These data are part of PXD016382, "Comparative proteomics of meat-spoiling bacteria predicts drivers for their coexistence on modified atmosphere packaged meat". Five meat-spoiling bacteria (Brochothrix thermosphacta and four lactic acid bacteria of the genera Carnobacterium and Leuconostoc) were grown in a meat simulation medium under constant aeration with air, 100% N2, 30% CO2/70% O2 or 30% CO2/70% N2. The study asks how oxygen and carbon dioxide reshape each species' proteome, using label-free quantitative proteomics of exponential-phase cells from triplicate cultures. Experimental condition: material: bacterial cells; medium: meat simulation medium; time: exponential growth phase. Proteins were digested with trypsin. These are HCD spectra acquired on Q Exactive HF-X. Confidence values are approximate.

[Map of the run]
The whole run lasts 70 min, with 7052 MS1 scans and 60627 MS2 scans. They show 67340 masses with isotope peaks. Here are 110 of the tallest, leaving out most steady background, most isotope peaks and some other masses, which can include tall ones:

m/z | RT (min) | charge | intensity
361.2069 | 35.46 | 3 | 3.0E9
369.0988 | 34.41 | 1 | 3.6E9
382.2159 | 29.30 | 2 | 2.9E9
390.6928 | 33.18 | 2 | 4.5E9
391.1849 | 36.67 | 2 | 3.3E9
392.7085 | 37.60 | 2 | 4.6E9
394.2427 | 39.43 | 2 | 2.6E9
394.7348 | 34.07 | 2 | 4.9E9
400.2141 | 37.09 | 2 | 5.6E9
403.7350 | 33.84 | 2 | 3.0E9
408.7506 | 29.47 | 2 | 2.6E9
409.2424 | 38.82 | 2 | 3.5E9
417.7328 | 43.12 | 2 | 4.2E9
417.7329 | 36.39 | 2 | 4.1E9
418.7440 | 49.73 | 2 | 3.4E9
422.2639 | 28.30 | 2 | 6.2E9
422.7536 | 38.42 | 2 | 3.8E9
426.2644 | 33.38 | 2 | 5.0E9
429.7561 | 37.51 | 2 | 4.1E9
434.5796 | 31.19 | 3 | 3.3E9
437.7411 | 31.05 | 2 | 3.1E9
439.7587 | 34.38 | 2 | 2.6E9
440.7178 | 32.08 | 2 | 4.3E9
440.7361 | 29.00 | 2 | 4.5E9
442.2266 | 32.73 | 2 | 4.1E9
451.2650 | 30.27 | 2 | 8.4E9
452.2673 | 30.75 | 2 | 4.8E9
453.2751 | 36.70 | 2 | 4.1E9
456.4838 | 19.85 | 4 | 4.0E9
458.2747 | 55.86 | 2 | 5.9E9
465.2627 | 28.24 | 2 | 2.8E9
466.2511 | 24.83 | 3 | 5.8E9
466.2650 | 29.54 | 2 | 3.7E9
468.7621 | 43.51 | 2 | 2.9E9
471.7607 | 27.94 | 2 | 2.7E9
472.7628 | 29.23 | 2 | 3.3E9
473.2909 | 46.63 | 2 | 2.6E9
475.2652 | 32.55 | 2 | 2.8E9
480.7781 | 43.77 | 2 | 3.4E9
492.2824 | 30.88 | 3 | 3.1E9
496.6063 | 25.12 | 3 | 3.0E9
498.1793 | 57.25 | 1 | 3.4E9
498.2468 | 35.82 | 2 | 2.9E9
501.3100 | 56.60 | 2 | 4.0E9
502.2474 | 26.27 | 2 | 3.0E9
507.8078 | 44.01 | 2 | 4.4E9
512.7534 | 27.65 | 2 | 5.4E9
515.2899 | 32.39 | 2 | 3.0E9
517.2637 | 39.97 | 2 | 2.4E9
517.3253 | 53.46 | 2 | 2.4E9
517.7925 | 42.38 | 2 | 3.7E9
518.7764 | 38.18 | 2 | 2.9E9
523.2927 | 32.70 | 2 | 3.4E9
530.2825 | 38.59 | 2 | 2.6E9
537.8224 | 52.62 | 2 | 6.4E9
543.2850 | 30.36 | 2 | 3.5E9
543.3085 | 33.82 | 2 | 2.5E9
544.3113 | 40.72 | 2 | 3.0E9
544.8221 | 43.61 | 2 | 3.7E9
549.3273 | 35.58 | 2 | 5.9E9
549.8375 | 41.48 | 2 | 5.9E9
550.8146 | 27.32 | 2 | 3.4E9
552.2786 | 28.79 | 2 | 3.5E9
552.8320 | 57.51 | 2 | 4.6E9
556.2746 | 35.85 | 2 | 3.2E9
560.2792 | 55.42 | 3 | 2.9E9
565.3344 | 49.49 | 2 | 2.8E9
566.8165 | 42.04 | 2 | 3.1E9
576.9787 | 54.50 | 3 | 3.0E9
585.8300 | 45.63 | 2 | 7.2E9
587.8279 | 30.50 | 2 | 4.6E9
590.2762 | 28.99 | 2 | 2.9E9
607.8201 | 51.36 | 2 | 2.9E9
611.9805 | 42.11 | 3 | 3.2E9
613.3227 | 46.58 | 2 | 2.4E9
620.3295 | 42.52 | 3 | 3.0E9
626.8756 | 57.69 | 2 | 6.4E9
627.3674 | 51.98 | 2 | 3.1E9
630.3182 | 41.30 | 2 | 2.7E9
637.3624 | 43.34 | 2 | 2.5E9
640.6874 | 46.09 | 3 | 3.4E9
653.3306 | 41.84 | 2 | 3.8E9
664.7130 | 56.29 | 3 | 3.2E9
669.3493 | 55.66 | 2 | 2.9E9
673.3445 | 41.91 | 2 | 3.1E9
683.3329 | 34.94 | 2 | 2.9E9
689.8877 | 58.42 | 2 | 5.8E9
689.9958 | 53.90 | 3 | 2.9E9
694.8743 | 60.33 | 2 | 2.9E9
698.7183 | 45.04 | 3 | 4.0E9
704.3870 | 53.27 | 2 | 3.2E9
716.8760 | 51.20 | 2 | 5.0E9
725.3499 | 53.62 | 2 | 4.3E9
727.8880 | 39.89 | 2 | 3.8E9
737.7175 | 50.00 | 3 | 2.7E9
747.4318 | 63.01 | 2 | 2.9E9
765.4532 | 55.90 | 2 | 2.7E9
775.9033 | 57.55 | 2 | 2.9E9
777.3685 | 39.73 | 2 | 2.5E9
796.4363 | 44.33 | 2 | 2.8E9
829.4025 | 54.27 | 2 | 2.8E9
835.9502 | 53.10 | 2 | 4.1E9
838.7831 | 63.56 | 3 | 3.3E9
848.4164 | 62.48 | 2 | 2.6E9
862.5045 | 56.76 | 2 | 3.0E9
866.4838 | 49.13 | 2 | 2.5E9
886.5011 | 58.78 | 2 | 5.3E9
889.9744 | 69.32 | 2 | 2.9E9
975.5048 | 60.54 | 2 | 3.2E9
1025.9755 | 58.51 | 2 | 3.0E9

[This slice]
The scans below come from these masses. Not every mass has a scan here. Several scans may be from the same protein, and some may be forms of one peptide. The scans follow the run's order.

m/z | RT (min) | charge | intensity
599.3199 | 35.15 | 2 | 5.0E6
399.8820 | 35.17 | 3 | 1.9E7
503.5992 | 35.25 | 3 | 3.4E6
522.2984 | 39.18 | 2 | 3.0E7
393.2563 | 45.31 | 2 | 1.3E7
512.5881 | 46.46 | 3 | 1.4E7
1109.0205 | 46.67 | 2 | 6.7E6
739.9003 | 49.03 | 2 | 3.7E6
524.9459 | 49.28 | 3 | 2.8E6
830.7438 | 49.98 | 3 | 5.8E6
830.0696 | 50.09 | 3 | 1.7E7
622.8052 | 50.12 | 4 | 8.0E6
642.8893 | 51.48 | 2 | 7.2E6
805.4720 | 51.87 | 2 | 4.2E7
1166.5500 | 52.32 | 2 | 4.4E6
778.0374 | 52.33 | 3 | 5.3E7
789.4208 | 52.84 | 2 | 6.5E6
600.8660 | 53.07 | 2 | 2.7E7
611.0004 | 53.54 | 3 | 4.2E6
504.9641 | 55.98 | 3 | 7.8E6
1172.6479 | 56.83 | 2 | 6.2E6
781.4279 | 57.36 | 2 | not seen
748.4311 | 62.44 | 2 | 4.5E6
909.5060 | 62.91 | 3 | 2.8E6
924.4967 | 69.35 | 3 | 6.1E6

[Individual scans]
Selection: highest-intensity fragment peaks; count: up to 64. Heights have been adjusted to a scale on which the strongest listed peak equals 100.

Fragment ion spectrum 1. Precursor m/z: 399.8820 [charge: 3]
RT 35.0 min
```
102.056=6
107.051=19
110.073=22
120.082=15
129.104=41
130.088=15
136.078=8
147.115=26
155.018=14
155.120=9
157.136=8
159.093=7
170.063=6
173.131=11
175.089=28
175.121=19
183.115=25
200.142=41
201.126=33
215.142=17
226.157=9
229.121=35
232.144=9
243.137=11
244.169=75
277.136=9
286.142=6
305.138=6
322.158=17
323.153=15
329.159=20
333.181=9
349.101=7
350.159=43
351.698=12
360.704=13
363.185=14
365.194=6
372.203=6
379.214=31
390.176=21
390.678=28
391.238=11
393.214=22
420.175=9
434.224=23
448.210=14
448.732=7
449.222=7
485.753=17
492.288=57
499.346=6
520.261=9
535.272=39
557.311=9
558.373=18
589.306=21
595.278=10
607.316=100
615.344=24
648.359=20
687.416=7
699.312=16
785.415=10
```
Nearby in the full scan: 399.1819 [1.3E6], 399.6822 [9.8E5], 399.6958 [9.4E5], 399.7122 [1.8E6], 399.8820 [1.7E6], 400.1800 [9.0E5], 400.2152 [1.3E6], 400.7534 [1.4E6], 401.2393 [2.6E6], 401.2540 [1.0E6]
Ions assigned: 175.121 [y1]; 232.144 [y2]; 363.185 [y3]; 434.224 [y4]; 535.272 [y5]; 648.359 [y6]; 785.415 [y7]; 393.214 [y7^2]; 485.753 [y9^2]; 448.732 [y8-NH3^2]; 200.142 [a2]; 110.073 [immonium H]
Possible peptides: {"NLGQHLTAMGR": "very strong"}
Protein: Formate--tetrahydrofolate ligase (fhs, A0AB35FYW7)

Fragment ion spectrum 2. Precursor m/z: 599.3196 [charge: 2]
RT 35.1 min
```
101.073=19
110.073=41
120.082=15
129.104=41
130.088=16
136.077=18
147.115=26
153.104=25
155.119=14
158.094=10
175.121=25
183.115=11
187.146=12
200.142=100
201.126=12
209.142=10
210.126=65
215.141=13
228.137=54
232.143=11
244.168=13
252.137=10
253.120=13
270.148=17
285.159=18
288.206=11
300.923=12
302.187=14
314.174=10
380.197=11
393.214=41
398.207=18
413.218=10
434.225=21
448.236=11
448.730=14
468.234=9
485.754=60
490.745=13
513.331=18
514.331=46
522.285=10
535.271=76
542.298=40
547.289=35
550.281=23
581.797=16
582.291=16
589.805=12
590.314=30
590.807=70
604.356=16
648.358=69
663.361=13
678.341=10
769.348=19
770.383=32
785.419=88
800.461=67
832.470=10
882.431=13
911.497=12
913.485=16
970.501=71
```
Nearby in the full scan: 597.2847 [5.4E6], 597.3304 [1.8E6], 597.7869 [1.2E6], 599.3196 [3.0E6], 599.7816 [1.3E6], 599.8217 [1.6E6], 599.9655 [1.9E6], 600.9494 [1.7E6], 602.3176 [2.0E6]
The same neutral mass as scan 1, at another charge and at about the same time. Shared peaks include scan 1's y1, y2, y4, y5, y6, y7, y7^2 and y9^2.
Ions assigned: 175.121 [y1]; 232.143 [y2]; 434.225 [y4]; 535.271 [y5]; 648.358 [y6]; 785.419 [y7]; 393.214 [y7^2]; 913.485 [y8]; 970.501 [y9]; 485.754 [y9^2]; 542.298 [y10^2]; 228.137 [b2]; 285.159 [b3]; 413.218 [b4]; 550.281 [b5]; 663.361 [b6]; 158.094 [y1-NH3]; 448.236 [y8-H2O^2]; 448.730 [y8-NH3^2]; 210.126 [b2-H2O]; 200.142 [a2]; 522.285 [a5]; 590.314 [precursor-H2O^2]; 590.807 [precursor-NH3^2]; 187.146 [int. LT-CO]; 215.141 [int. LT]; 101.073 [immonium Q]; 110.073 [immonium H]
Possible peptides: {"NLGQHLTAMGR": "very strong"}
Protein: Formate--tetrahydrofolate ligase (fhs, A0AB35FYW7)

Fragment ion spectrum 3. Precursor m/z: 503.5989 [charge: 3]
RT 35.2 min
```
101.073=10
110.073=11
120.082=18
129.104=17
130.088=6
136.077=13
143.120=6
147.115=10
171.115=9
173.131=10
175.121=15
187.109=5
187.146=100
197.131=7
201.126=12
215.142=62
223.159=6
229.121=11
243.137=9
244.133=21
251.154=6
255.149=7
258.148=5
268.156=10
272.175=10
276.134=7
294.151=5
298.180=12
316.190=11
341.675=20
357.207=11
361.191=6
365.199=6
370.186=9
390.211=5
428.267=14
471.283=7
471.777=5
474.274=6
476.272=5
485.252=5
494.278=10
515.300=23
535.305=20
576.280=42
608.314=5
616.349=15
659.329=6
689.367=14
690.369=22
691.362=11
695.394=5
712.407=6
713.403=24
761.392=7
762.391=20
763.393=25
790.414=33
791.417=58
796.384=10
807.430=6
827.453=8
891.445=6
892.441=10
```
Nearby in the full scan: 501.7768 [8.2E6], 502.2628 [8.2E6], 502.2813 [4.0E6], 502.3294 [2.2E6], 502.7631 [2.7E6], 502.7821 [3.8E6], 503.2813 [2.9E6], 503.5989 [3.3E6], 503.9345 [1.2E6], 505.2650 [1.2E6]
Ions assigned: 175.121 [y1]; 272.175 [y2]; 428.267 [y4]; 515.300 [y5]; 616.349 [y6]; 713.403 [y7]; 357.207 [y7^2]; 827.453 [y9]; 251.154 [b2]; 365.199 [b3]; 535.305 [b5]; 268.156 [b5^2]; 341.675 [b6^2]; 370.186 [b7^2]; 796.384 [b8]; 255.149 [y2-NH3]; 695.394 [y7-H2O]; 659.329 [b14-NH3^2]; 223.159 [a2]; 244.133 [int. SGV]; 110.073 [immonium H]
Possible peptides: {"HINIGM[Oxidation]GGPTSGVPR": "very strong"}
Protein: Formate--tetrahydrofolate ligase (fhs, A0AB35FYW7)

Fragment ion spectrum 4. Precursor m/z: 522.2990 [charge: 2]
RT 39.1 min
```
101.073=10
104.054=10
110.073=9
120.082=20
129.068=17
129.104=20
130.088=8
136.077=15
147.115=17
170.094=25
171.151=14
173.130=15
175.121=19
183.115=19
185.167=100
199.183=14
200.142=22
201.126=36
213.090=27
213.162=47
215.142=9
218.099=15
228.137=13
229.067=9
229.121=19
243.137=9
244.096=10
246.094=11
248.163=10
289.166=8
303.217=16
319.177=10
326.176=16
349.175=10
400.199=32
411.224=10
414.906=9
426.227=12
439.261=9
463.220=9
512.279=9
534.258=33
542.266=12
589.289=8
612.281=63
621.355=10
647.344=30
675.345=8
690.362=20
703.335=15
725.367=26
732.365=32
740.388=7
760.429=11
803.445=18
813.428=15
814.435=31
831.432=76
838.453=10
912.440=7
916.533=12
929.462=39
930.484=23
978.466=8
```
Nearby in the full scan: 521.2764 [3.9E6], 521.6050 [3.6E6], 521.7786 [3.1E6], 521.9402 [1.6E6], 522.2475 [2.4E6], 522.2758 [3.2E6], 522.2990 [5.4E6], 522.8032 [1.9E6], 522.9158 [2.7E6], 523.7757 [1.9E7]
Ions assigned: 147.115 [y1]; 248.163 [y2]; 411.224 [y3]; 512.279 [y4]; 675.345 [y5]; 732.365 [y6]; 831.432 [y7]; 213.162 [b2]; 129.104 [y1-H2O]; 130.088 [y1-NH3]; 813.428 [y7-H2O]; 185.167 [a2]; 136.077 [immonium Y]
Possible peptides: {"IVVGYTYTK": "very strong"}
Protein: Formate--tetrahydrofolate ligase (fhs, A0AB35FYW7)

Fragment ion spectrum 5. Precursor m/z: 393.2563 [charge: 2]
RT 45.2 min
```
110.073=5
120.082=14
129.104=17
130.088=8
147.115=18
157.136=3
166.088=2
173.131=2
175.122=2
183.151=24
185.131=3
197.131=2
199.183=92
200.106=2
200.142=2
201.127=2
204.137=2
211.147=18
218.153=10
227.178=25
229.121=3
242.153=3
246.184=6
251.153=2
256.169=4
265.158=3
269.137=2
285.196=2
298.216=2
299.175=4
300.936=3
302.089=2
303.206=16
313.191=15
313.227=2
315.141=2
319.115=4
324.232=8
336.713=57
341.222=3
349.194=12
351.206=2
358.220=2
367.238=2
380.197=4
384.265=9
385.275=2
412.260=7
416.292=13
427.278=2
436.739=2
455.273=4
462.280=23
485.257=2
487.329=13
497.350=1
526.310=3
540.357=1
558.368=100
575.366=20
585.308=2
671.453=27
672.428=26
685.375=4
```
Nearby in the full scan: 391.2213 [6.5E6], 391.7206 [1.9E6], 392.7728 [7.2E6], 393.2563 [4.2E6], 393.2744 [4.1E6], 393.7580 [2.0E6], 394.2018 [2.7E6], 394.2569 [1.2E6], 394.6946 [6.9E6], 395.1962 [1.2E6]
Ions assigned: 147.115 [y1]; 218.153 [y2]; 349.194 [y3]; 462.280 [y4]; 575.366 [y5]; 336.713 [y6^2]; 211.147 [b2]; 324.232 [b3]; 129.104 [y1-H2O]; 130.088 [y1-NH3]; 200.142 [y2-H2O]; 201.127 [y2-NH3]; 183.151 [a2]; 358.220 [int. IIM]; 455.273 [int. PIIM]; 526.310 [int. PIIMA]
Possible peptides: {"LPIIMAK": "very strong"}
Protein: Formate--tetrahydrofolate ligase (fhs, A0AB35FYW7)

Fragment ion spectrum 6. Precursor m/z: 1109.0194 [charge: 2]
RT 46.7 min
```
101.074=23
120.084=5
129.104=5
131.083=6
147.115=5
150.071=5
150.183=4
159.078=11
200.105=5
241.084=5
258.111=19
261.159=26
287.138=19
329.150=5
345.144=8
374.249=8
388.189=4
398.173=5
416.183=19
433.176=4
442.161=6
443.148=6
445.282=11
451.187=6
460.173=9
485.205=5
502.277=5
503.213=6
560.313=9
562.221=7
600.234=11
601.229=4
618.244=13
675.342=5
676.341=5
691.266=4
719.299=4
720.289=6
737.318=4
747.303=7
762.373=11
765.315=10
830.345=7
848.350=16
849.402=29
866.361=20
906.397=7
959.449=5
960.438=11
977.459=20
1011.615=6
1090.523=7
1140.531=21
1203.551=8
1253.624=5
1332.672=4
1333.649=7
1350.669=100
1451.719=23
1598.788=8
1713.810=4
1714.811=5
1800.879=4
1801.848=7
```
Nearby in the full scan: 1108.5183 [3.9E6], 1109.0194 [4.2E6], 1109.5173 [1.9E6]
Ions assigned: 147.115 [y1]; 261.159 [y2]; 374.249 [y3]; 445.282 [y4]; 560.313 [y5]; 675.342 [y6]; 762.373 [y7]; 849.402 [y8]; 977.459 [y9]; 1140.531 [y10]; 1253.624 [y11]; 1350.669 [y12]; 1451.719 [y13]; 1598.788 [y14]; 1713.810 [y15]; 159.078 [b2]; 287.138 [b3]; 416.183 [b4]; 503.213 [b5]; 618.244 [b6]; 765.315 [b7]; 866.361 [b8]; 129.104 [y1-H2O]; 959.449 [y9-H2O]; 960.438 [y9-NH3]; 1333.649 [y12-NH3]; 398.173 [b4-H2O]; 485.205 [b5-H2O]; 600.234 [b6-H2O]; 747.303 [b7-H2O]; 848.350 [b8-H2O]; 131.083 [a2]; 388.189 [a4]; 737.318 [a7]; 200.105 [int. AQ]; 258.111 [int. QE]; 329.150 [int. AQE]; 345.144 [int. QES]; 451.187 [int. SDFT]; 460.173 [int. QESD]; 676.341 [int. PLYQSS]; 120.084 [immonium F]; 1714.811 [y15 13C]
Possible peptides: {"SAQESDFTPLYQSSDDAINK with an M+1 precursor": "very strong"}
Protein: Formate--tetrahydrofolate ligase (fhs, A0AB35FYW7)

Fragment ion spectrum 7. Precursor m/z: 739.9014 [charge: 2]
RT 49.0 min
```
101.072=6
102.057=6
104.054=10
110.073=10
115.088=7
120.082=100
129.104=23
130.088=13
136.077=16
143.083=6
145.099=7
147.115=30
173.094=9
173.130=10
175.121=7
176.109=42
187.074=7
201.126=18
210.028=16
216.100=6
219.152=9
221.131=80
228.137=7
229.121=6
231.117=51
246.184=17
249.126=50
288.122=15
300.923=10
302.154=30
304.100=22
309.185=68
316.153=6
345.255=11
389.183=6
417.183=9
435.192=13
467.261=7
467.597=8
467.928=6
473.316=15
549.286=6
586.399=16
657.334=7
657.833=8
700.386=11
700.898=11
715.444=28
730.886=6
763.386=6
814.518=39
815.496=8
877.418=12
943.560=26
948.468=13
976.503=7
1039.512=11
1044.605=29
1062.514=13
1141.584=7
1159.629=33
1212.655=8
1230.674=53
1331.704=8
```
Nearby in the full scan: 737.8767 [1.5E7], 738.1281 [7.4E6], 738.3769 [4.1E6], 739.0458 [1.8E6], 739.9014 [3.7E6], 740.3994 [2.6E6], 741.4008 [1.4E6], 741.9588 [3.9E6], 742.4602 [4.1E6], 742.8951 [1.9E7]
Ions assigned: 147.115 [y1]; 246.184 [y2]; 345.255 [y3]; 473.316 [y4]; 586.399 [y5]; 715.444 [y6]; 814.518 [y7]; 943.560 [y8]; 1044.605 [y9]; 1159.629 [y10]; 1230.674 [y11]; 249.126 [b2]; 435.192 [b4]; 129.104 [y1-H2O]; 130.088 [y1-NH3]; 1212.655 [y11-H2O]; 231.117 [b2-H2O]; 302.154 [b3-H2O]; 417.183 [b4-H2O]; 221.131 [a2]; 145.099 [int. TA-CO]; 173.094 [int. TA]; 187.074 [int. AD]; 201.126 [int. EV-CO]; 228.137 [int. QV]; 229.121 [int. EV]; 288.122 [int. TAD]; 101.072 [immonium Q]; 102.057 [immonium E]; 120.082 [immonium F]
Possible peptides: {"FTADTEVELQVVK": "very strong"}
Protein: Formate--tetrahydrofolate ligase (fhs, A0AB35FYW7)

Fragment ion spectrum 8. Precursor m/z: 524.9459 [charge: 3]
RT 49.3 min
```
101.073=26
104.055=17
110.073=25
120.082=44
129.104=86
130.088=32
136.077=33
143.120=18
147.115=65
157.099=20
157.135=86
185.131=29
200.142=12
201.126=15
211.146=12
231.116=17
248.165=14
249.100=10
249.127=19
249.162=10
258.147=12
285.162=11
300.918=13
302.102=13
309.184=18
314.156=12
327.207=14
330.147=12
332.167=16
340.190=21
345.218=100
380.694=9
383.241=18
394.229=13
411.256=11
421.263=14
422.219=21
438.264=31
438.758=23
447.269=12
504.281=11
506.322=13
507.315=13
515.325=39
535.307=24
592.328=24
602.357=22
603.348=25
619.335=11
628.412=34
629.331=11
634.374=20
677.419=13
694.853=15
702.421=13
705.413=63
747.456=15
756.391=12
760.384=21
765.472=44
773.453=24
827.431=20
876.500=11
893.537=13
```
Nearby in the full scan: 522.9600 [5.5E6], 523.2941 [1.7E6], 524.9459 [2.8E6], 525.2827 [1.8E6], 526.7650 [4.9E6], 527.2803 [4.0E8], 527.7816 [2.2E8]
Ions assigned: 147.115 [y1]; 619.335 [y6]; 756.391 [y7]; 827.431 [y8]; 629.331 [y12^2]; 694.853 [y13^2]; 185.131 [b2]; 129.104 [y1-H2O]; 130.088 [y1-NH3]; 258.147 [y2-NH3]; 157.135 [a2]; 314.156 [int. IMS-H2O]; 332.167 [int. IMS]; 101.073 [immonium Q]; 104.055 [immonium M]; 110.073 [immonium H]
Possible peptides: {"AIMSLMVAHGMGVQK": "strong"}
Protein: ATP synthase subunit a (atpB, A0AB35FWM2)

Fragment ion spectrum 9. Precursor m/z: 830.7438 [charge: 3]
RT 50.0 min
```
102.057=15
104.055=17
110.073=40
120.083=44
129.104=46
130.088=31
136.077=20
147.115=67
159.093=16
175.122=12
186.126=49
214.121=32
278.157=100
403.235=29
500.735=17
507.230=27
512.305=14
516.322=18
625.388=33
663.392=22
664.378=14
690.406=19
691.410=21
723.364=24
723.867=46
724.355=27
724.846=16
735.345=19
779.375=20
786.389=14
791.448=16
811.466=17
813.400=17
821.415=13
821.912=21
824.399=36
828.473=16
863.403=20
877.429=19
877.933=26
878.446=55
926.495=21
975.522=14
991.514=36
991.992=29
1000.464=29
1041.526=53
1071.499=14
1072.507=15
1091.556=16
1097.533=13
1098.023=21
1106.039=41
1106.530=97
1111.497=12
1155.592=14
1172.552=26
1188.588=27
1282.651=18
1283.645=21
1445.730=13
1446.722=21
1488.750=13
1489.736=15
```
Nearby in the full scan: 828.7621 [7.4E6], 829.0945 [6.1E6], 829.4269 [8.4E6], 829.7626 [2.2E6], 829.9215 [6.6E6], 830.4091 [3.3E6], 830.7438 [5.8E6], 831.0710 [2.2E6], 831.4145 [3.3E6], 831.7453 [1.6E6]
Ions assigned: 147.115 [y1]; 278.157 [y2]; 507.230 [y4]; 735.345 [y6]; 863.403 [y7]; 1000.464 [y8]; 500.735 [y8^2]; 1071.499 [y9]; 1172.552 [y10]; 512.305 [b4]; 625.388 [b5]; 811.466 [b6]; 926.495 [b7]; 1041.526 [b8]; 1188.588 [b9]; 1488.750 [b12]; 813.400 [b13^2]; 877.429 [b14^2]; 129.104 [y1-H2O]; 130.088 [y1-NH3]; 824.399 [precursor-NH3^3]; 104.055 [immonium M]; 110.073 [immonium H]; 120.083 [immonium F]; 159.093 [immonium W]; 877.933 [b14^2 13C]; 1072.507 [y9 13C]
Possible peptides: {"RVQQLWDDFQTAHQLDNDMK with an M+2 precursor": "very strong"}
Protein: Glucose-inhibited division protein B (KII88_02695, A0AB35FYC1)

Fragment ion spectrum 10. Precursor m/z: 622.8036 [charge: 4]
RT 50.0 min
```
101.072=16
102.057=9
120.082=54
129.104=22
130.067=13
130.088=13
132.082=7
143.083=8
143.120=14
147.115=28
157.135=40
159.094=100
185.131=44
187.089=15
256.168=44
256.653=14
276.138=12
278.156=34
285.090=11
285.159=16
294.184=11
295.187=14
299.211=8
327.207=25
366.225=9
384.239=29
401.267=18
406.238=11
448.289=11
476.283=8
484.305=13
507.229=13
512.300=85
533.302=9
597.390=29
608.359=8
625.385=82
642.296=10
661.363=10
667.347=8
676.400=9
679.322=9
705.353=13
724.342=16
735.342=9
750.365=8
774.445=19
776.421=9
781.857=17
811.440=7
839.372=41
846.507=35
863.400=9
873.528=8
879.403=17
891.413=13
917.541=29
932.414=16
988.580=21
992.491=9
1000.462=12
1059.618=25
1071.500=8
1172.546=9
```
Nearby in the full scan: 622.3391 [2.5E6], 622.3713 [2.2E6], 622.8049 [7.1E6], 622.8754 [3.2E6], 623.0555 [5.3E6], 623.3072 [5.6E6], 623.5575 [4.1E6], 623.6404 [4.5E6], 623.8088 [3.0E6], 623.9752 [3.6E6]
Ions assigned: 147.115 [y1]; 278.156 [y2]; 507.229 [y4]; 735.342 [y6]; 863.400 [y7]; 1000.462 [y8]; 1071.500 [y9]; 1172.546 [y10]; 724.342 [y12^2]; 781.857 [y13^2]; 839.372 [y14^2]; 932.414 [y15^2]; 384.239 [b3]; 512.300 [b4]; 256.653 [b4^2]; 625.385 [b5]; 406.238 [b6^2]; 129.104 [y1-H2O]; 130.088 [y1-NH3]; 642.296 [y11-NH3^2]; 366.225 [b3-H2O]; 608.359 [b5-NH3]; 484.305 [a4]; 597.390 [a5]; 276.138 [int. FQ]; 101.072 [immonium Q]; 120.082 [immonium F]; 159.094 [immonium W]
Possible peptides: {"RVQQLWDDFQTAHQLDNDMK": "very strong"}
Protein: Glucose-inhibited division protein B (KII88_02695, A0AB35FYC1)
Likely also present: HLQDGQAELVLQEASVK, charge 3, m/z 622.34; its peaks: 533.302 [y5]; 661.363 [y6]; 679.322 [b6]; 750.365 [b7]; 774.445 [y7]; 879.403 [b8]; 992.491 [b9]

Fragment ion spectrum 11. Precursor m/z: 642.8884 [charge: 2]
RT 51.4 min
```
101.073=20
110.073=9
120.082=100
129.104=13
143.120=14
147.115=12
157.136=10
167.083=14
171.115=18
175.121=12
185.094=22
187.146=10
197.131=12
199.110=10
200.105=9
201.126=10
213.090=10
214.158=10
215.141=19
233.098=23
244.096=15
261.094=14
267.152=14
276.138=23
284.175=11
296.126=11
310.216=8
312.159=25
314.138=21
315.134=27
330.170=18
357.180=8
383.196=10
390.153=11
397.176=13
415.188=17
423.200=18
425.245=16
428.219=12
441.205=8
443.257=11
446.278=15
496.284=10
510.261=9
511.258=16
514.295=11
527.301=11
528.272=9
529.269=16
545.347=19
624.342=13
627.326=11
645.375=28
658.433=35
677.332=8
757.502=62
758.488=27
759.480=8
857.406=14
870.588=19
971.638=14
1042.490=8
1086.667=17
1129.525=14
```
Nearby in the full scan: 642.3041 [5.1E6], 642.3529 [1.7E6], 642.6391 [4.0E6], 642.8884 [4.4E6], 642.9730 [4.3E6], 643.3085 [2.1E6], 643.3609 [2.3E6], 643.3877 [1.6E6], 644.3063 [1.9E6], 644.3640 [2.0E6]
Ions assigned: 175.121 [y1]; 446.278 [y4]; 545.347 [y5]; 658.433 [y6]; 757.502 [y7]; 870.588 [y8]; 971.638 [y9]; 1086.667 [y10]; 199.110 [b2]; 314.138 [b3]; 415.188 [b4]; 528.272 [b5]; 296.126 [b3-H2O]; 397.176 [b4-H2O]; 510.261 [b5-H2O]; 171.115 [a2]; 312.159 [int. DTI-H2O]; 330.170 [int. DTI]
Possible peptides: {"TPDTIVIVATVR": "very strong"}
Protein: Formate--tetrahydrofolate ligase (fhs, A0AB35FYW7)

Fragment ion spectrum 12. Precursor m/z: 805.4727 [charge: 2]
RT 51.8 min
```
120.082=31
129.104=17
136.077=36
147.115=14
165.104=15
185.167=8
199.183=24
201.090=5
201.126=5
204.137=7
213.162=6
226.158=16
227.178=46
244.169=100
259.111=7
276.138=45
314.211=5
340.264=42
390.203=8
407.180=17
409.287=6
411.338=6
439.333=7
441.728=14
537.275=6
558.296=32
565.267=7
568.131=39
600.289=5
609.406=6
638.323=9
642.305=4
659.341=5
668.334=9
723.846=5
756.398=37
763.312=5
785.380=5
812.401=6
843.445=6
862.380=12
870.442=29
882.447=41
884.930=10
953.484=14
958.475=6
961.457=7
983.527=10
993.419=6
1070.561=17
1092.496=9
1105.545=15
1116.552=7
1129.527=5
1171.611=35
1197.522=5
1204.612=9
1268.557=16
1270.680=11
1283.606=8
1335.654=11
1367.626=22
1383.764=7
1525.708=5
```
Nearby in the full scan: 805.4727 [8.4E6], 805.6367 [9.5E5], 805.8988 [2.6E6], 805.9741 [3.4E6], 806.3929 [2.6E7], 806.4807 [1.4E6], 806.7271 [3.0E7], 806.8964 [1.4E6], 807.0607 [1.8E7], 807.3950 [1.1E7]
Ions assigned: 147.115 [y1]; 204.137 [y2]; 390.203 [y4]; 558.296 [y6]; 659.341 [y7]; 756.398 [y8]; 870.442 [y9]; 983.527 [y10]; 1070.561 [y11]; 1171.611 [y12]; 1270.680 [y13]; 1383.764 [y14]; 227.178 [b2]; 340.264 [b3]; 439.333 [b4]; 129.104 [y1-H2O]; 609.406 [b6-H2O]; 199.183 [a2]; 411.338 [a4]; 314.211 [int. LVT]
Possible peptides: {"LILVTSINPTPAGEGK": "very strong"}
Protein: Formate--tetrahydrofolate ligase (fhs, A0AB35FYW7)

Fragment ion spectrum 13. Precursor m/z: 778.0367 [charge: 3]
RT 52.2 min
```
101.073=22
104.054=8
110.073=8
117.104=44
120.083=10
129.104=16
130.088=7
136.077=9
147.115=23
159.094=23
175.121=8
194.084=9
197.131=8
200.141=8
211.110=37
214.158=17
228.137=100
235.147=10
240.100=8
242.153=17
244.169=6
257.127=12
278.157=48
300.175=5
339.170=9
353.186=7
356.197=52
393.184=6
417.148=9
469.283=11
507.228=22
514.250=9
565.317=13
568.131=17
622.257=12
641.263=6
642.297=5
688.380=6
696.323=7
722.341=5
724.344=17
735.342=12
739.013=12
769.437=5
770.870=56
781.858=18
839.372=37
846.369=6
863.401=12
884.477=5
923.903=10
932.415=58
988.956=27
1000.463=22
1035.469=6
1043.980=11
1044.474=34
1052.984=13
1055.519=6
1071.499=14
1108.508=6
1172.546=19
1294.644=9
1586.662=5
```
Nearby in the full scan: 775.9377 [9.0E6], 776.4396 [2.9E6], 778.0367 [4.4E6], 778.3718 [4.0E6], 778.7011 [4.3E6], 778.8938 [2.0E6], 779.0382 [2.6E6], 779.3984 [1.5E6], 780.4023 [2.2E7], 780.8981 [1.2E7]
Compared with scan 10, this peptide measures about 156.10 Da lighter. The peaks in common include that scan's y7, y8, y9, y10, y12^2, y13^2, y14^2 and y15^2. Shifted by that mass: scan 10's b3 to 228.137 (b2 here), b4 to 356.197 (b3 here), b5 to 469.283 (b4 here).
Ions assigned: 147.115 [y1]; 278.157 [y2]; 393.184 [y3]; 507.228 [y4]; 622.257 [y5]; 735.342 [y6]; 863.401 [y7]; 1000.463 [y8]; 1071.499 [y9]; 1172.546 [y10]; 724.344 [y12^2]; 781.858 [y13^2]; 839.372 [y14^2]; 932.415 [y15^2]; 988.956 [y16^2]; 1052.984 [y17^2]; 228.137 [b2]; 356.197 [b3]; 469.283 [b4]; 129.104 [y1-H2O]; 130.088 [y1-NH3]; 846.369 [y7-NH3]; 642.297 [y11-NH3^2]; 923.903 [y15-NH3^2]; 1043.980 [y17-H2O^2]; 1044.474 [y17-NH3^2]; 1108.508 [y18-NH3^2]; 211.110 [b2-NH3]; 339.170 [b3-NH3]; 200.141 [a2]; 214.158 [int. QL-CO]; 242.153 [int. QL]; 257.127 [int. QQ]; 300.175 [int. LW]; 417.148 [int. WDD]; 101.073 [immonium Q]; 104.054 [immonium M]; 110.073 [immonium H]; 120.083 [immonium F]; 159.094 [immonium W]
Possible peptides: {"VQQLWDDFQTAHQLDNDMK": "very strong"}
Protein: Glucose-inhibited division protein B (KII88_02695, A0AB35FYC1)

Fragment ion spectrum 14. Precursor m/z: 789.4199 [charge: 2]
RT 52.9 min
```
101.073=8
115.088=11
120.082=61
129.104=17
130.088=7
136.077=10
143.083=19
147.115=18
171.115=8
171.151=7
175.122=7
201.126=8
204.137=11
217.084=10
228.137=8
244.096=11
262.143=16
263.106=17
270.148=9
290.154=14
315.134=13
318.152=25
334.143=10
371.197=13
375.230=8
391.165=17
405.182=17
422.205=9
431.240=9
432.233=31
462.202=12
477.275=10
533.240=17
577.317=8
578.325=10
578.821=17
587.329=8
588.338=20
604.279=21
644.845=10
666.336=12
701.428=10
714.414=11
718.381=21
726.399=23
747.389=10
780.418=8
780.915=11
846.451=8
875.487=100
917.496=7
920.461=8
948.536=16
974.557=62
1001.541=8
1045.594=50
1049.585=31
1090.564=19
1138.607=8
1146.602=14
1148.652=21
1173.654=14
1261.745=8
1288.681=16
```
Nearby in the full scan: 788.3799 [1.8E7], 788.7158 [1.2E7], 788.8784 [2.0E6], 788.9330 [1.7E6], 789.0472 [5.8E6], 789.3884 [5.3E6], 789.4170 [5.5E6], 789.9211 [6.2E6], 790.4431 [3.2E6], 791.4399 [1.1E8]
Ions assigned: 147.115 [y1]; 204.137 [y2]; 920.461 [y9]; 1090.564 [y11]; 129.104 [y1-H2O]; 130.088 [y1-NH3]; 405.182 [y4-NH3]; 533.240 [y5-NH3]; 270.148 [b3-H2O]; 371.197 [b4-H2O]; 780.418 [precursor-H2O^2]; 780.915 [precursor-NH3^2]; 101.073 [immonium Q]
Possible peptides: {"STVTVGLADALQM[Oxidation]AGK": "strong"}
Protein: Formate--tetrahydrofolate ligase (fhs, A0AB35FYW7)

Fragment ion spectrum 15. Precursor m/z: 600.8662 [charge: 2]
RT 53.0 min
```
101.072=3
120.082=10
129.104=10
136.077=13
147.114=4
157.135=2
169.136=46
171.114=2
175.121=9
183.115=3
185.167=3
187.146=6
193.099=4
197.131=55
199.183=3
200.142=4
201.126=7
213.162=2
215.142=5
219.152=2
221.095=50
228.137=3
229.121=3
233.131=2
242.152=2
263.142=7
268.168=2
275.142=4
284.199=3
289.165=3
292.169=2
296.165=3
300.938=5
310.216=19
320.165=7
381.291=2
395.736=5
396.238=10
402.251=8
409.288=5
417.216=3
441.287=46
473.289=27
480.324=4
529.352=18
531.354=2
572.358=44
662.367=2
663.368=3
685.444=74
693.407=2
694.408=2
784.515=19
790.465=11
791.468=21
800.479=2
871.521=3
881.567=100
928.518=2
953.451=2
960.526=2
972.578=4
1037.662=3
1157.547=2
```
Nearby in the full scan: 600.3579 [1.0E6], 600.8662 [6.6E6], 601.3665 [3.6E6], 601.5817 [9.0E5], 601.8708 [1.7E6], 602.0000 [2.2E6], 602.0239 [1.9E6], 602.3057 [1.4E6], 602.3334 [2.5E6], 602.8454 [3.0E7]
Ions assigned: 175.121 [y1]; 289.165 [y2]; 402.251 [y3]; 473.289 [y4]; 572.358 [y5]; 685.444 [y6]; 784.515 [y7]; 881.567 [y8]; 441.287 [y8^2]; 1037.662 [y10]; 221.095 [b2]; 320.165 [b3]; 417.216 [b4]; 193.099 [a2]; 292.169 [a3]; 169.136 [int. VP-CO]; 171.114 [int. VA]; 185.167 [int. VI-CO]; 197.131 [int. VP]; 200.142 [int. IN-CO]; 213.162 [int. VI]; 228.137 [int. IN]; 284.199 [int. IVA]; 310.216 [int. PVI]; 409.288 [int. VPVI]; 480.324 [int. PVIVA]; 136.077 [immonium Y]
Possible peptides: {"YGVPVIVAINR": "very strong"}
Protein: Formate--tetrahydrofolate ligase (fhs, A0AB35FYW7)

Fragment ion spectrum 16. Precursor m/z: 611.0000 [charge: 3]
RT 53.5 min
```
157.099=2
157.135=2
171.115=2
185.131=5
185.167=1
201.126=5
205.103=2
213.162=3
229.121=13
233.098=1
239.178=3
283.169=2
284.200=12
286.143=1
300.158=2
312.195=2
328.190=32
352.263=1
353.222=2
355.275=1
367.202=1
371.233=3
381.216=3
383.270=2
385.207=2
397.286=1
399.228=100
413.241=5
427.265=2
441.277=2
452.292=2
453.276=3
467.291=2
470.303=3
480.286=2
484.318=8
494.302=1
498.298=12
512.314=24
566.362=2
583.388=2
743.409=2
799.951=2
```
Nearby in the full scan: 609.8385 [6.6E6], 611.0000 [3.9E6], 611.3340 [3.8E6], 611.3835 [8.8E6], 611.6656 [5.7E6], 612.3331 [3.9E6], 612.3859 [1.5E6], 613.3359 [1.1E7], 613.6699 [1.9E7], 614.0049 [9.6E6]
Ions assigned: 743.409 [y14^2]; 799.951 [y15^2]; 233.098 [b2]; 399.228 [b7-H2O^2]; 205.103 [a2]
Possible peptides: {"TMIALREPSLGPVMGMK": "weak"}
Protein: Formate--tetrahydrofolate ligase (fhs, A0AB35FYW7), if the peptide is right

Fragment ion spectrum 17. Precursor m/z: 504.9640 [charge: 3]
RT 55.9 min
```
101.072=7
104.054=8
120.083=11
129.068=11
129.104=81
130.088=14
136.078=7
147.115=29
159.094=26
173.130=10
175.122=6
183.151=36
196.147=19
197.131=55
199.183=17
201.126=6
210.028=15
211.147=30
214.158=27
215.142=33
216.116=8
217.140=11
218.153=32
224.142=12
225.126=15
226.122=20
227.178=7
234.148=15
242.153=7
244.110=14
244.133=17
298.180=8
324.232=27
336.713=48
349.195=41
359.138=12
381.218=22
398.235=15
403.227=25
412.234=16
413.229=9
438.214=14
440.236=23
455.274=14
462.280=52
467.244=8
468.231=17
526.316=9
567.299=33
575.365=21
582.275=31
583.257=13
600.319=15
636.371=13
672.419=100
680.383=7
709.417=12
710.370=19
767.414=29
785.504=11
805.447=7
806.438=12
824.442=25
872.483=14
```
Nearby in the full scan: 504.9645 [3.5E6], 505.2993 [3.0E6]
Compared with scan 5, this peptide measures about 727.37 Da heavier. The peaks in common include that scan's y1, y2, y3, y4, y5 and y6^2.
Ions assigned: 147.115 [y1]; 218.153 [y2]; 349.195 [y3]; 462.280 [y4]; 575.365 [y5]; 672.419 [y6]; 336.713 [y6^2]; 785.504 [y7]; 636.371 [y11^2]; 242.153 [b2]; 129.104 [y1-H2O]; 130.088 [y1-NH3]; 201.126 [y2-NH3]; 224.142 [b2-H2O]; 225.126 [b2-NH3]; 467.244 [b4-H2O]; 468.231 [b4-NH3]; 582.275 [b5-H2O]; 583.257 [b5-NH3]; 710.370 [b6-H2O]; 824.442 [b7-NH3]; 412.234 [b7-H2O^2]; 101.072 [a1]; 214.158 [a2]; 183.151 [int. LP-CO]; 199.183 [int. II-CO]; 211.147 [int. LP]; 216.116 [int. GW-CO]; 227.178 [int. II]; 244.110 [int. GW]; 244.133 [int. DK]; 324.232 [int. LPI]; 359.138 [int. GWD]; 455.274 [int. PIIM]; 104.054 [immonium M]; 159.094 [immonium W]
Possible peptides: {"QLGWDKLPIIMAK": "very strong"}
Protein: Formate--tetrahydrofolate ligase (fhs, A0AB35FYW7)
Likely also present: EISLWFSK, charge 2, m/z 505.28; its peaks: 234.148 [y2]; 381.218 [y3]; 567.299 [y4]; 680.383 [y5]; 767.414 [y6]

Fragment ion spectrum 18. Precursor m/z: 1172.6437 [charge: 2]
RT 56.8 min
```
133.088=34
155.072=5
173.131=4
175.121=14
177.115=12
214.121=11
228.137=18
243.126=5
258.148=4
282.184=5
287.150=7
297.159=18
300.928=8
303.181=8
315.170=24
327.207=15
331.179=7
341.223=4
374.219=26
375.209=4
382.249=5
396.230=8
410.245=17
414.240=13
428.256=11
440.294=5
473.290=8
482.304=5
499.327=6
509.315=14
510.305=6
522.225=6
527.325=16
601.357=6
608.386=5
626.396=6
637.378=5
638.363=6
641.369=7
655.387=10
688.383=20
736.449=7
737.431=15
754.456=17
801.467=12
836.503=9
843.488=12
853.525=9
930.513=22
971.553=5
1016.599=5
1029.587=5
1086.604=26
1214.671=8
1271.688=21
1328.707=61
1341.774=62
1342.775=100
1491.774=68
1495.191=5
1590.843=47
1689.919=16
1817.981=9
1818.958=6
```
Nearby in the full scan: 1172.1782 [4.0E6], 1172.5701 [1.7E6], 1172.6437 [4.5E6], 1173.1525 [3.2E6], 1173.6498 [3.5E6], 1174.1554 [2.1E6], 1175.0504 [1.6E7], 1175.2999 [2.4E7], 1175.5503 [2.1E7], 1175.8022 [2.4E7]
Ions assigned: 175.121 [y1]; 303.181 [y2]; 374.219 [y3]; 473.290 [y4]; 688.383 [y6]; 801.467 [y7]; 930.513 [y8]; 1029.587 [y9]; 1086.604 [y10]; 1214.671 [y11]; 1271.688 [y12]; 1328.707 [y13]; 1491.774 [y14]; 1590.843 [y15]; 1689.919 [y16]; 1817.981 [y17]; 228.137 [b2]; 315.170 [b3]; 428.256 [b4]; 527.325 [b5]; 655.387 [b6]; 754.456 [b7]; 853.525 [b8]; 1016.599 [b9]; 297.159 [b3-H2O]; 410.245 [b4-H2O]; 509.315 [b5-H2O]; 637.378 [b6-H2O]; 638.363 [b6-NH3]; 736.449 [b7-H2O]; 737.431 [b7-NH3]; 836.503 [b8-NH3]; 499.327 [a5]; 327.207 [int. VQV]; 341.223 [int. IVQ]; 414.240 [int. NSIV]; 440.294 [int. IVQV]
Possible peptides: {"LNSIVQVVYGGQGVELSQVAQR": "strong"}
Protein: Formate--tetrahydrofolate ligase (fhs, A0AB35FYW7)

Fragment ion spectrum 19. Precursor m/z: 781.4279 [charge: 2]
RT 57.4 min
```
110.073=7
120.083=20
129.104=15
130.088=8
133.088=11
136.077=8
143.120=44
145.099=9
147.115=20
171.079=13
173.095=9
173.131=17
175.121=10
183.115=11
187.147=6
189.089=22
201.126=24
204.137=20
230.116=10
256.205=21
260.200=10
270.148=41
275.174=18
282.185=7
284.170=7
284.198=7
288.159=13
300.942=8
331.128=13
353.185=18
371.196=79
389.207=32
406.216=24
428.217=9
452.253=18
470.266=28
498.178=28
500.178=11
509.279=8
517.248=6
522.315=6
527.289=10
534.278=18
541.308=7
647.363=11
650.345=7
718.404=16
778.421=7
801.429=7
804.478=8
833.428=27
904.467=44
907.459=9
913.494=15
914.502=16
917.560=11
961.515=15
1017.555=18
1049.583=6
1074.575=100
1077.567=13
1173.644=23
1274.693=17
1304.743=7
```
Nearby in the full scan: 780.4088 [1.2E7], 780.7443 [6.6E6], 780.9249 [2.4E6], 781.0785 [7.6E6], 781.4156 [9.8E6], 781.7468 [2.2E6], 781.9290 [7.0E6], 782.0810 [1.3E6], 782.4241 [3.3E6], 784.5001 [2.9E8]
Relative to scan 14, this peptide measures about 15.98 Da lighter. The peaks in common include scan 14's y1 and y2. Moved by the same mass: that scan's y9 to 904.467, y11 to 1074.575.
Ions assigned: 147.115 [y1]; 204.137 [y2]; 275.174 [y3]; 406.216 [y4]; 534.278 [y5]; 647.363 [y6]; 718.404 [y7]; 833.428 [y8]; 904.467 [y9]; 1017.555 [y10]; 509.279 [y10^2]; 1074.575 [y11]; 1173.644 [y12]; 1274.693 [y13]; 189.089 [b2]; 288.159 [b3]; 389.207 [b4]; 129.104 [y1-H2O]; 130.088 [y1-NH3]; 517.248 [y5-NH3]; 171.079 [b2-H2O]; 270.148 [b3-H2O]; 371.196 [b4-H2O]; 470.266 [b5-H2O]; 527.289 [b6-H2O]; 173.131 [int. TV-CO]; 183.115 [int. TV-H2O]; 201.126 [int. TV]; 428.217 [int. DALQ]
Possible peptides: {"STVTVGLADALQMAGK": "very strong"}
Protein: Formate--tetrahydrofolate ligase (fhs, A0AB35FYW7)

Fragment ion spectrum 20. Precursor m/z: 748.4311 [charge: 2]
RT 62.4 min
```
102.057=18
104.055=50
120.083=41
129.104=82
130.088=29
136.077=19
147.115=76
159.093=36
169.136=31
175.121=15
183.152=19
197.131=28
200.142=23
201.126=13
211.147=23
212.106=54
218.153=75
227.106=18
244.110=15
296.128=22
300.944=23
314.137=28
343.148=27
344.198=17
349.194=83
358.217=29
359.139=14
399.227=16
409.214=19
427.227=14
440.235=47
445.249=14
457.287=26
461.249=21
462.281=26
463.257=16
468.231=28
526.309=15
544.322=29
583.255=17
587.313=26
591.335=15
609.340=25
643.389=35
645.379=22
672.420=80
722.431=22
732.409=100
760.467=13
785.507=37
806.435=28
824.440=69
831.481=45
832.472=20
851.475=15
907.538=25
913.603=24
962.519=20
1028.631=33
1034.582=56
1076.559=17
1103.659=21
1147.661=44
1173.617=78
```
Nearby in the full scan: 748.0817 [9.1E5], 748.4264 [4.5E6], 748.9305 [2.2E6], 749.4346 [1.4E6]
Relative to scan 17, the neutral mass is about 17.02 Da lighter. Recurring here: that scan's y1, y2, y3, y4, y6 and y7.
Ions assigned: 147.115 [y1]; 218.153 [y2]; 349.194 [y3]; 462.281 [y4]; 672.420 [y6]; 785.507 [y7]; 913.603 [y8]; 1028.631 [y9]; 468.231 [b4]; 583.255 [b5]; 824.440 [b7]; 461.249 [b8^2]; 1034.582 [b9]; 1147.661 [b10]; 129.104 [y1-H2O]; 130.088 [y1-NH3]; 200.142 [y2-H2O]; 201.126 [y2-NH3]; 445.249 [y4-NH3]; 806.435 [b7-H2O]; 197.131 [a2]; 440.235 [a4]; 183.152 [int. LP-CO]; 211.147 [int. LP]; 244.110 [int. GW]; 359.139 [int. GWD]; 526.309 [int. PIIMA]; 104.055 [immonium M]; 159.093 [immonium W]
Possible peptides: {"[Gln->pyro-Glu]-QLGWDKLPIIMAK": "very strong"}
Protein: Formate--tetrahydrofolate ligase (fhs, A0AB35FYW7)

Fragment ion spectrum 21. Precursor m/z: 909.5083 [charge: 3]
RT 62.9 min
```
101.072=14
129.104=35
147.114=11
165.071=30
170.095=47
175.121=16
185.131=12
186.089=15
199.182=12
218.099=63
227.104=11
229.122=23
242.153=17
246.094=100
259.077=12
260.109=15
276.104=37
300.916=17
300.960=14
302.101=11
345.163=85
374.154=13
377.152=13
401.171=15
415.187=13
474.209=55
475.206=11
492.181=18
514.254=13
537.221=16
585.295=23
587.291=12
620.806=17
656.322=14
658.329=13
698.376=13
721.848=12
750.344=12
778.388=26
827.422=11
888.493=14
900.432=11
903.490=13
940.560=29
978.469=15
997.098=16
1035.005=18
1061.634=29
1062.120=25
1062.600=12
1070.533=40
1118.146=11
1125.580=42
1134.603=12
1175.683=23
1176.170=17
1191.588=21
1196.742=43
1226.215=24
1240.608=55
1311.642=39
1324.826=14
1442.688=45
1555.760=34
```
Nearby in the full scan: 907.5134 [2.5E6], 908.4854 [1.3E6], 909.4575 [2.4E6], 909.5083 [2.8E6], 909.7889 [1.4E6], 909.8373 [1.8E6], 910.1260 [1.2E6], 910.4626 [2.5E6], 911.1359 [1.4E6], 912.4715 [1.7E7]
Ions assigned: 147.114 [y1]; 1196.742 [y12]; 1324.826 [y13]; 940.560 [y19^2]; 997.098 [y20^2]; 1061.634 [y21^2]; 1118.146 [y22^2]; 1175.683 [y23^2]; 1226.215 [y24^2]; 276.104 [b2]; 377.152 [b3]; 492.181 [b4]; 129.104 [y1-H2O]; 259.077 [b2-NH3]; 900.432 [b8-H2O]; 903.490 [precursor-H2O^3]; 101.072 [immonium Q]
Possible peptides: {"M[Oxidation]QTDIEIAQAADVKPITEIAAIAGLK": "strong"}
Protein: Formate--tetrahydrofolate ligase (fhs, A0AB35FYW7)

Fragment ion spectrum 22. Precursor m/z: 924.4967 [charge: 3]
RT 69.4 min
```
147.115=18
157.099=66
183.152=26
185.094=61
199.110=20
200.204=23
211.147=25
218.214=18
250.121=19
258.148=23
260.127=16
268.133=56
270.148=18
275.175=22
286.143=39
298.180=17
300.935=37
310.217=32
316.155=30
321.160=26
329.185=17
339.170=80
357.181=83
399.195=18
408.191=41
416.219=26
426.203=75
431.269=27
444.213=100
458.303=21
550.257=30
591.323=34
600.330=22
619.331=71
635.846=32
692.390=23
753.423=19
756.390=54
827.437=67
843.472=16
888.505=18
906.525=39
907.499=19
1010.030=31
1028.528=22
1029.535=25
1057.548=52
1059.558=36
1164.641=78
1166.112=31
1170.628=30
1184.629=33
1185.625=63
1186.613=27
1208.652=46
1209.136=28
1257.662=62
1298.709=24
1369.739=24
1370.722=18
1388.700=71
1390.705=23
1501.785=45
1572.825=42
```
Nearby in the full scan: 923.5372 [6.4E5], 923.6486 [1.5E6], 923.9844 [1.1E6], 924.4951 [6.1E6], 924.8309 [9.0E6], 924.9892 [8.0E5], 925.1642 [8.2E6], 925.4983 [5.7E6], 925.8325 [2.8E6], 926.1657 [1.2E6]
Relative to scan 8, this peptide measures about 1198.65 Da heavier. Shared peaks include scan 8's y1, y6, y7 and y8.
Ions assigned: 147.115 [y1]; 275.175 [y2]; 431.269 [y4]; 619.331 [y6]; 756.390 [y7]; 827.437 [y8]; 1057.548 [y10]; 1170.628 [y11]; 1257.662 [y12]; 1388.700 [y13]; 1501.785 [y14]; 1572.825 [y15]; 1010.030 [y19^2]; 1059.558 [y20^2]; 1164.641 [y22^2]; 185.094 [b2]; 286.143 [b3]; 357.181 [b4]; 444.213 [b5]; 753.423 [b8]; 268.133 [b3-H2O]; 339.170 [b4-H2O]; 426.203 [b5-H2O]; 157.099 [a2]; 258.148 [a3]; 329.185 [a4]; 416.219 [a5]; 183.152 [int. PI-CO]; 199.110 [int. PT]; 211.147 [int. PI]; 260.127 [int. TAS]; 270.148 [int. PTA]; 298.180 [int. SPI]; 310.217 [int. PIV]
Possible peptides: {"SPTASPIVTMTLAIMSLMVAHGMGVQK": "very strong"}
Protein: ATP synthase subunit a (atpB, A0AB35FWM2)

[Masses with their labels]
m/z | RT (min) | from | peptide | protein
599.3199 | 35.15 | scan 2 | NLGQHLTAMGR | fhs
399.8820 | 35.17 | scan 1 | NLGQHLTAMGR | fhs
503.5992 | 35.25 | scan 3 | HINIGM[Oxidation]GGPTSGVPR | fhs
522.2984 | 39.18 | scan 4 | IVVGYTYTK | fhs
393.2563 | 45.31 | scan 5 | LPIIMAK | fhs
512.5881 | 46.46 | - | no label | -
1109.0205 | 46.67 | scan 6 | SAQESDFTPLYQSSDDAINK with an M+1 precursor | fhs
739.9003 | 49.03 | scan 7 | FTADTEVELQVVK | fhs
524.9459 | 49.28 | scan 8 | AIMSLMVAHGMGVQK | atpB
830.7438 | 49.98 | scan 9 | RVQQLWDDFQTAHQLDNDMK with an M+2 precursor | Glucose-inhibited division protein B (A0AB35FYC1)
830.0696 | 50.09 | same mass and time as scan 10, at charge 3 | RVQQLWDDFQTAHQLDNDMK | Glucose-inhibited division protein B (A0AB35FYC1)
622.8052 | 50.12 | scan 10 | RVQQLWDDFQTAHQLDNDMK | Glucose-inhibited division protein B (A0AB35FYC1)
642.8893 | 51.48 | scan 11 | TPDTIVIVATVR | fhs
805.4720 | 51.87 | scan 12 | LILVTSINPTPAGEGK | fhs
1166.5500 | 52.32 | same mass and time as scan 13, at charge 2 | VQQLWDDFQTAHQLDNDMK | Glucose-inhibited division protein B (A0AB35FYC1)
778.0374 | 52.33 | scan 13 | VQQLWDDFQTAHQLDNDMK | Glucose-inhibited division protein B (A0AB35FYC1)
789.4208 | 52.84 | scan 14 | STVTVGLADALQM[Oxidation]AGK | fhs
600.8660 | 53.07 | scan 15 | YGVPVIVAINR | fhs
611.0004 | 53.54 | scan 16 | TMIALREPSLGPVMGMK (uncertain) | fhs, if the peptide is right
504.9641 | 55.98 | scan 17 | QLGWDKLPIIMAK | fhs
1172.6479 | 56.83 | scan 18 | LNSIVQVVYGGQGVELSQVAQR | fhs
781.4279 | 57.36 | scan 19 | STVTVGLADALQMAGK | fhs
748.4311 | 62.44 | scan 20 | [Gln->pyro-Glu]-QLGWDKLPIIMAK | fhs
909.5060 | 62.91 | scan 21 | M[Oxidation]QTDIEIAQAADVKPITEIAAIAGLK | fhs
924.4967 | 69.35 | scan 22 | SPTASPIVTMTLAIMSLMVAHGMGVQK | atpB

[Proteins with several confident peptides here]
- Scans 1, 2, 3, 4, 5, 6, 7, 11, 12, 14, 15, 17, 18, 19, 20 and 21: 13 peptides of Formate--tetrahydrofolate ligase (fhs, A0AB35FYW7). These scans cover residues 1-26, 55-86, 175-189, 221-229, 320-331, 358-392, 426-467 and 474-486 of its 554 residues. Scan 16 may belong here too.
- Scans 8 and 22: 2 peptides of ATP synthase subunit a (atpB, A0AB35FWM2). These scans cover residues 109-135 of its 241 residues.
- Scans 9, 10 and 13: 2 peptides of Glucose-inhibited division protein B (KII88_02695, A0AB35FYC1). These scans cover residues 32-51 of its 69 residues.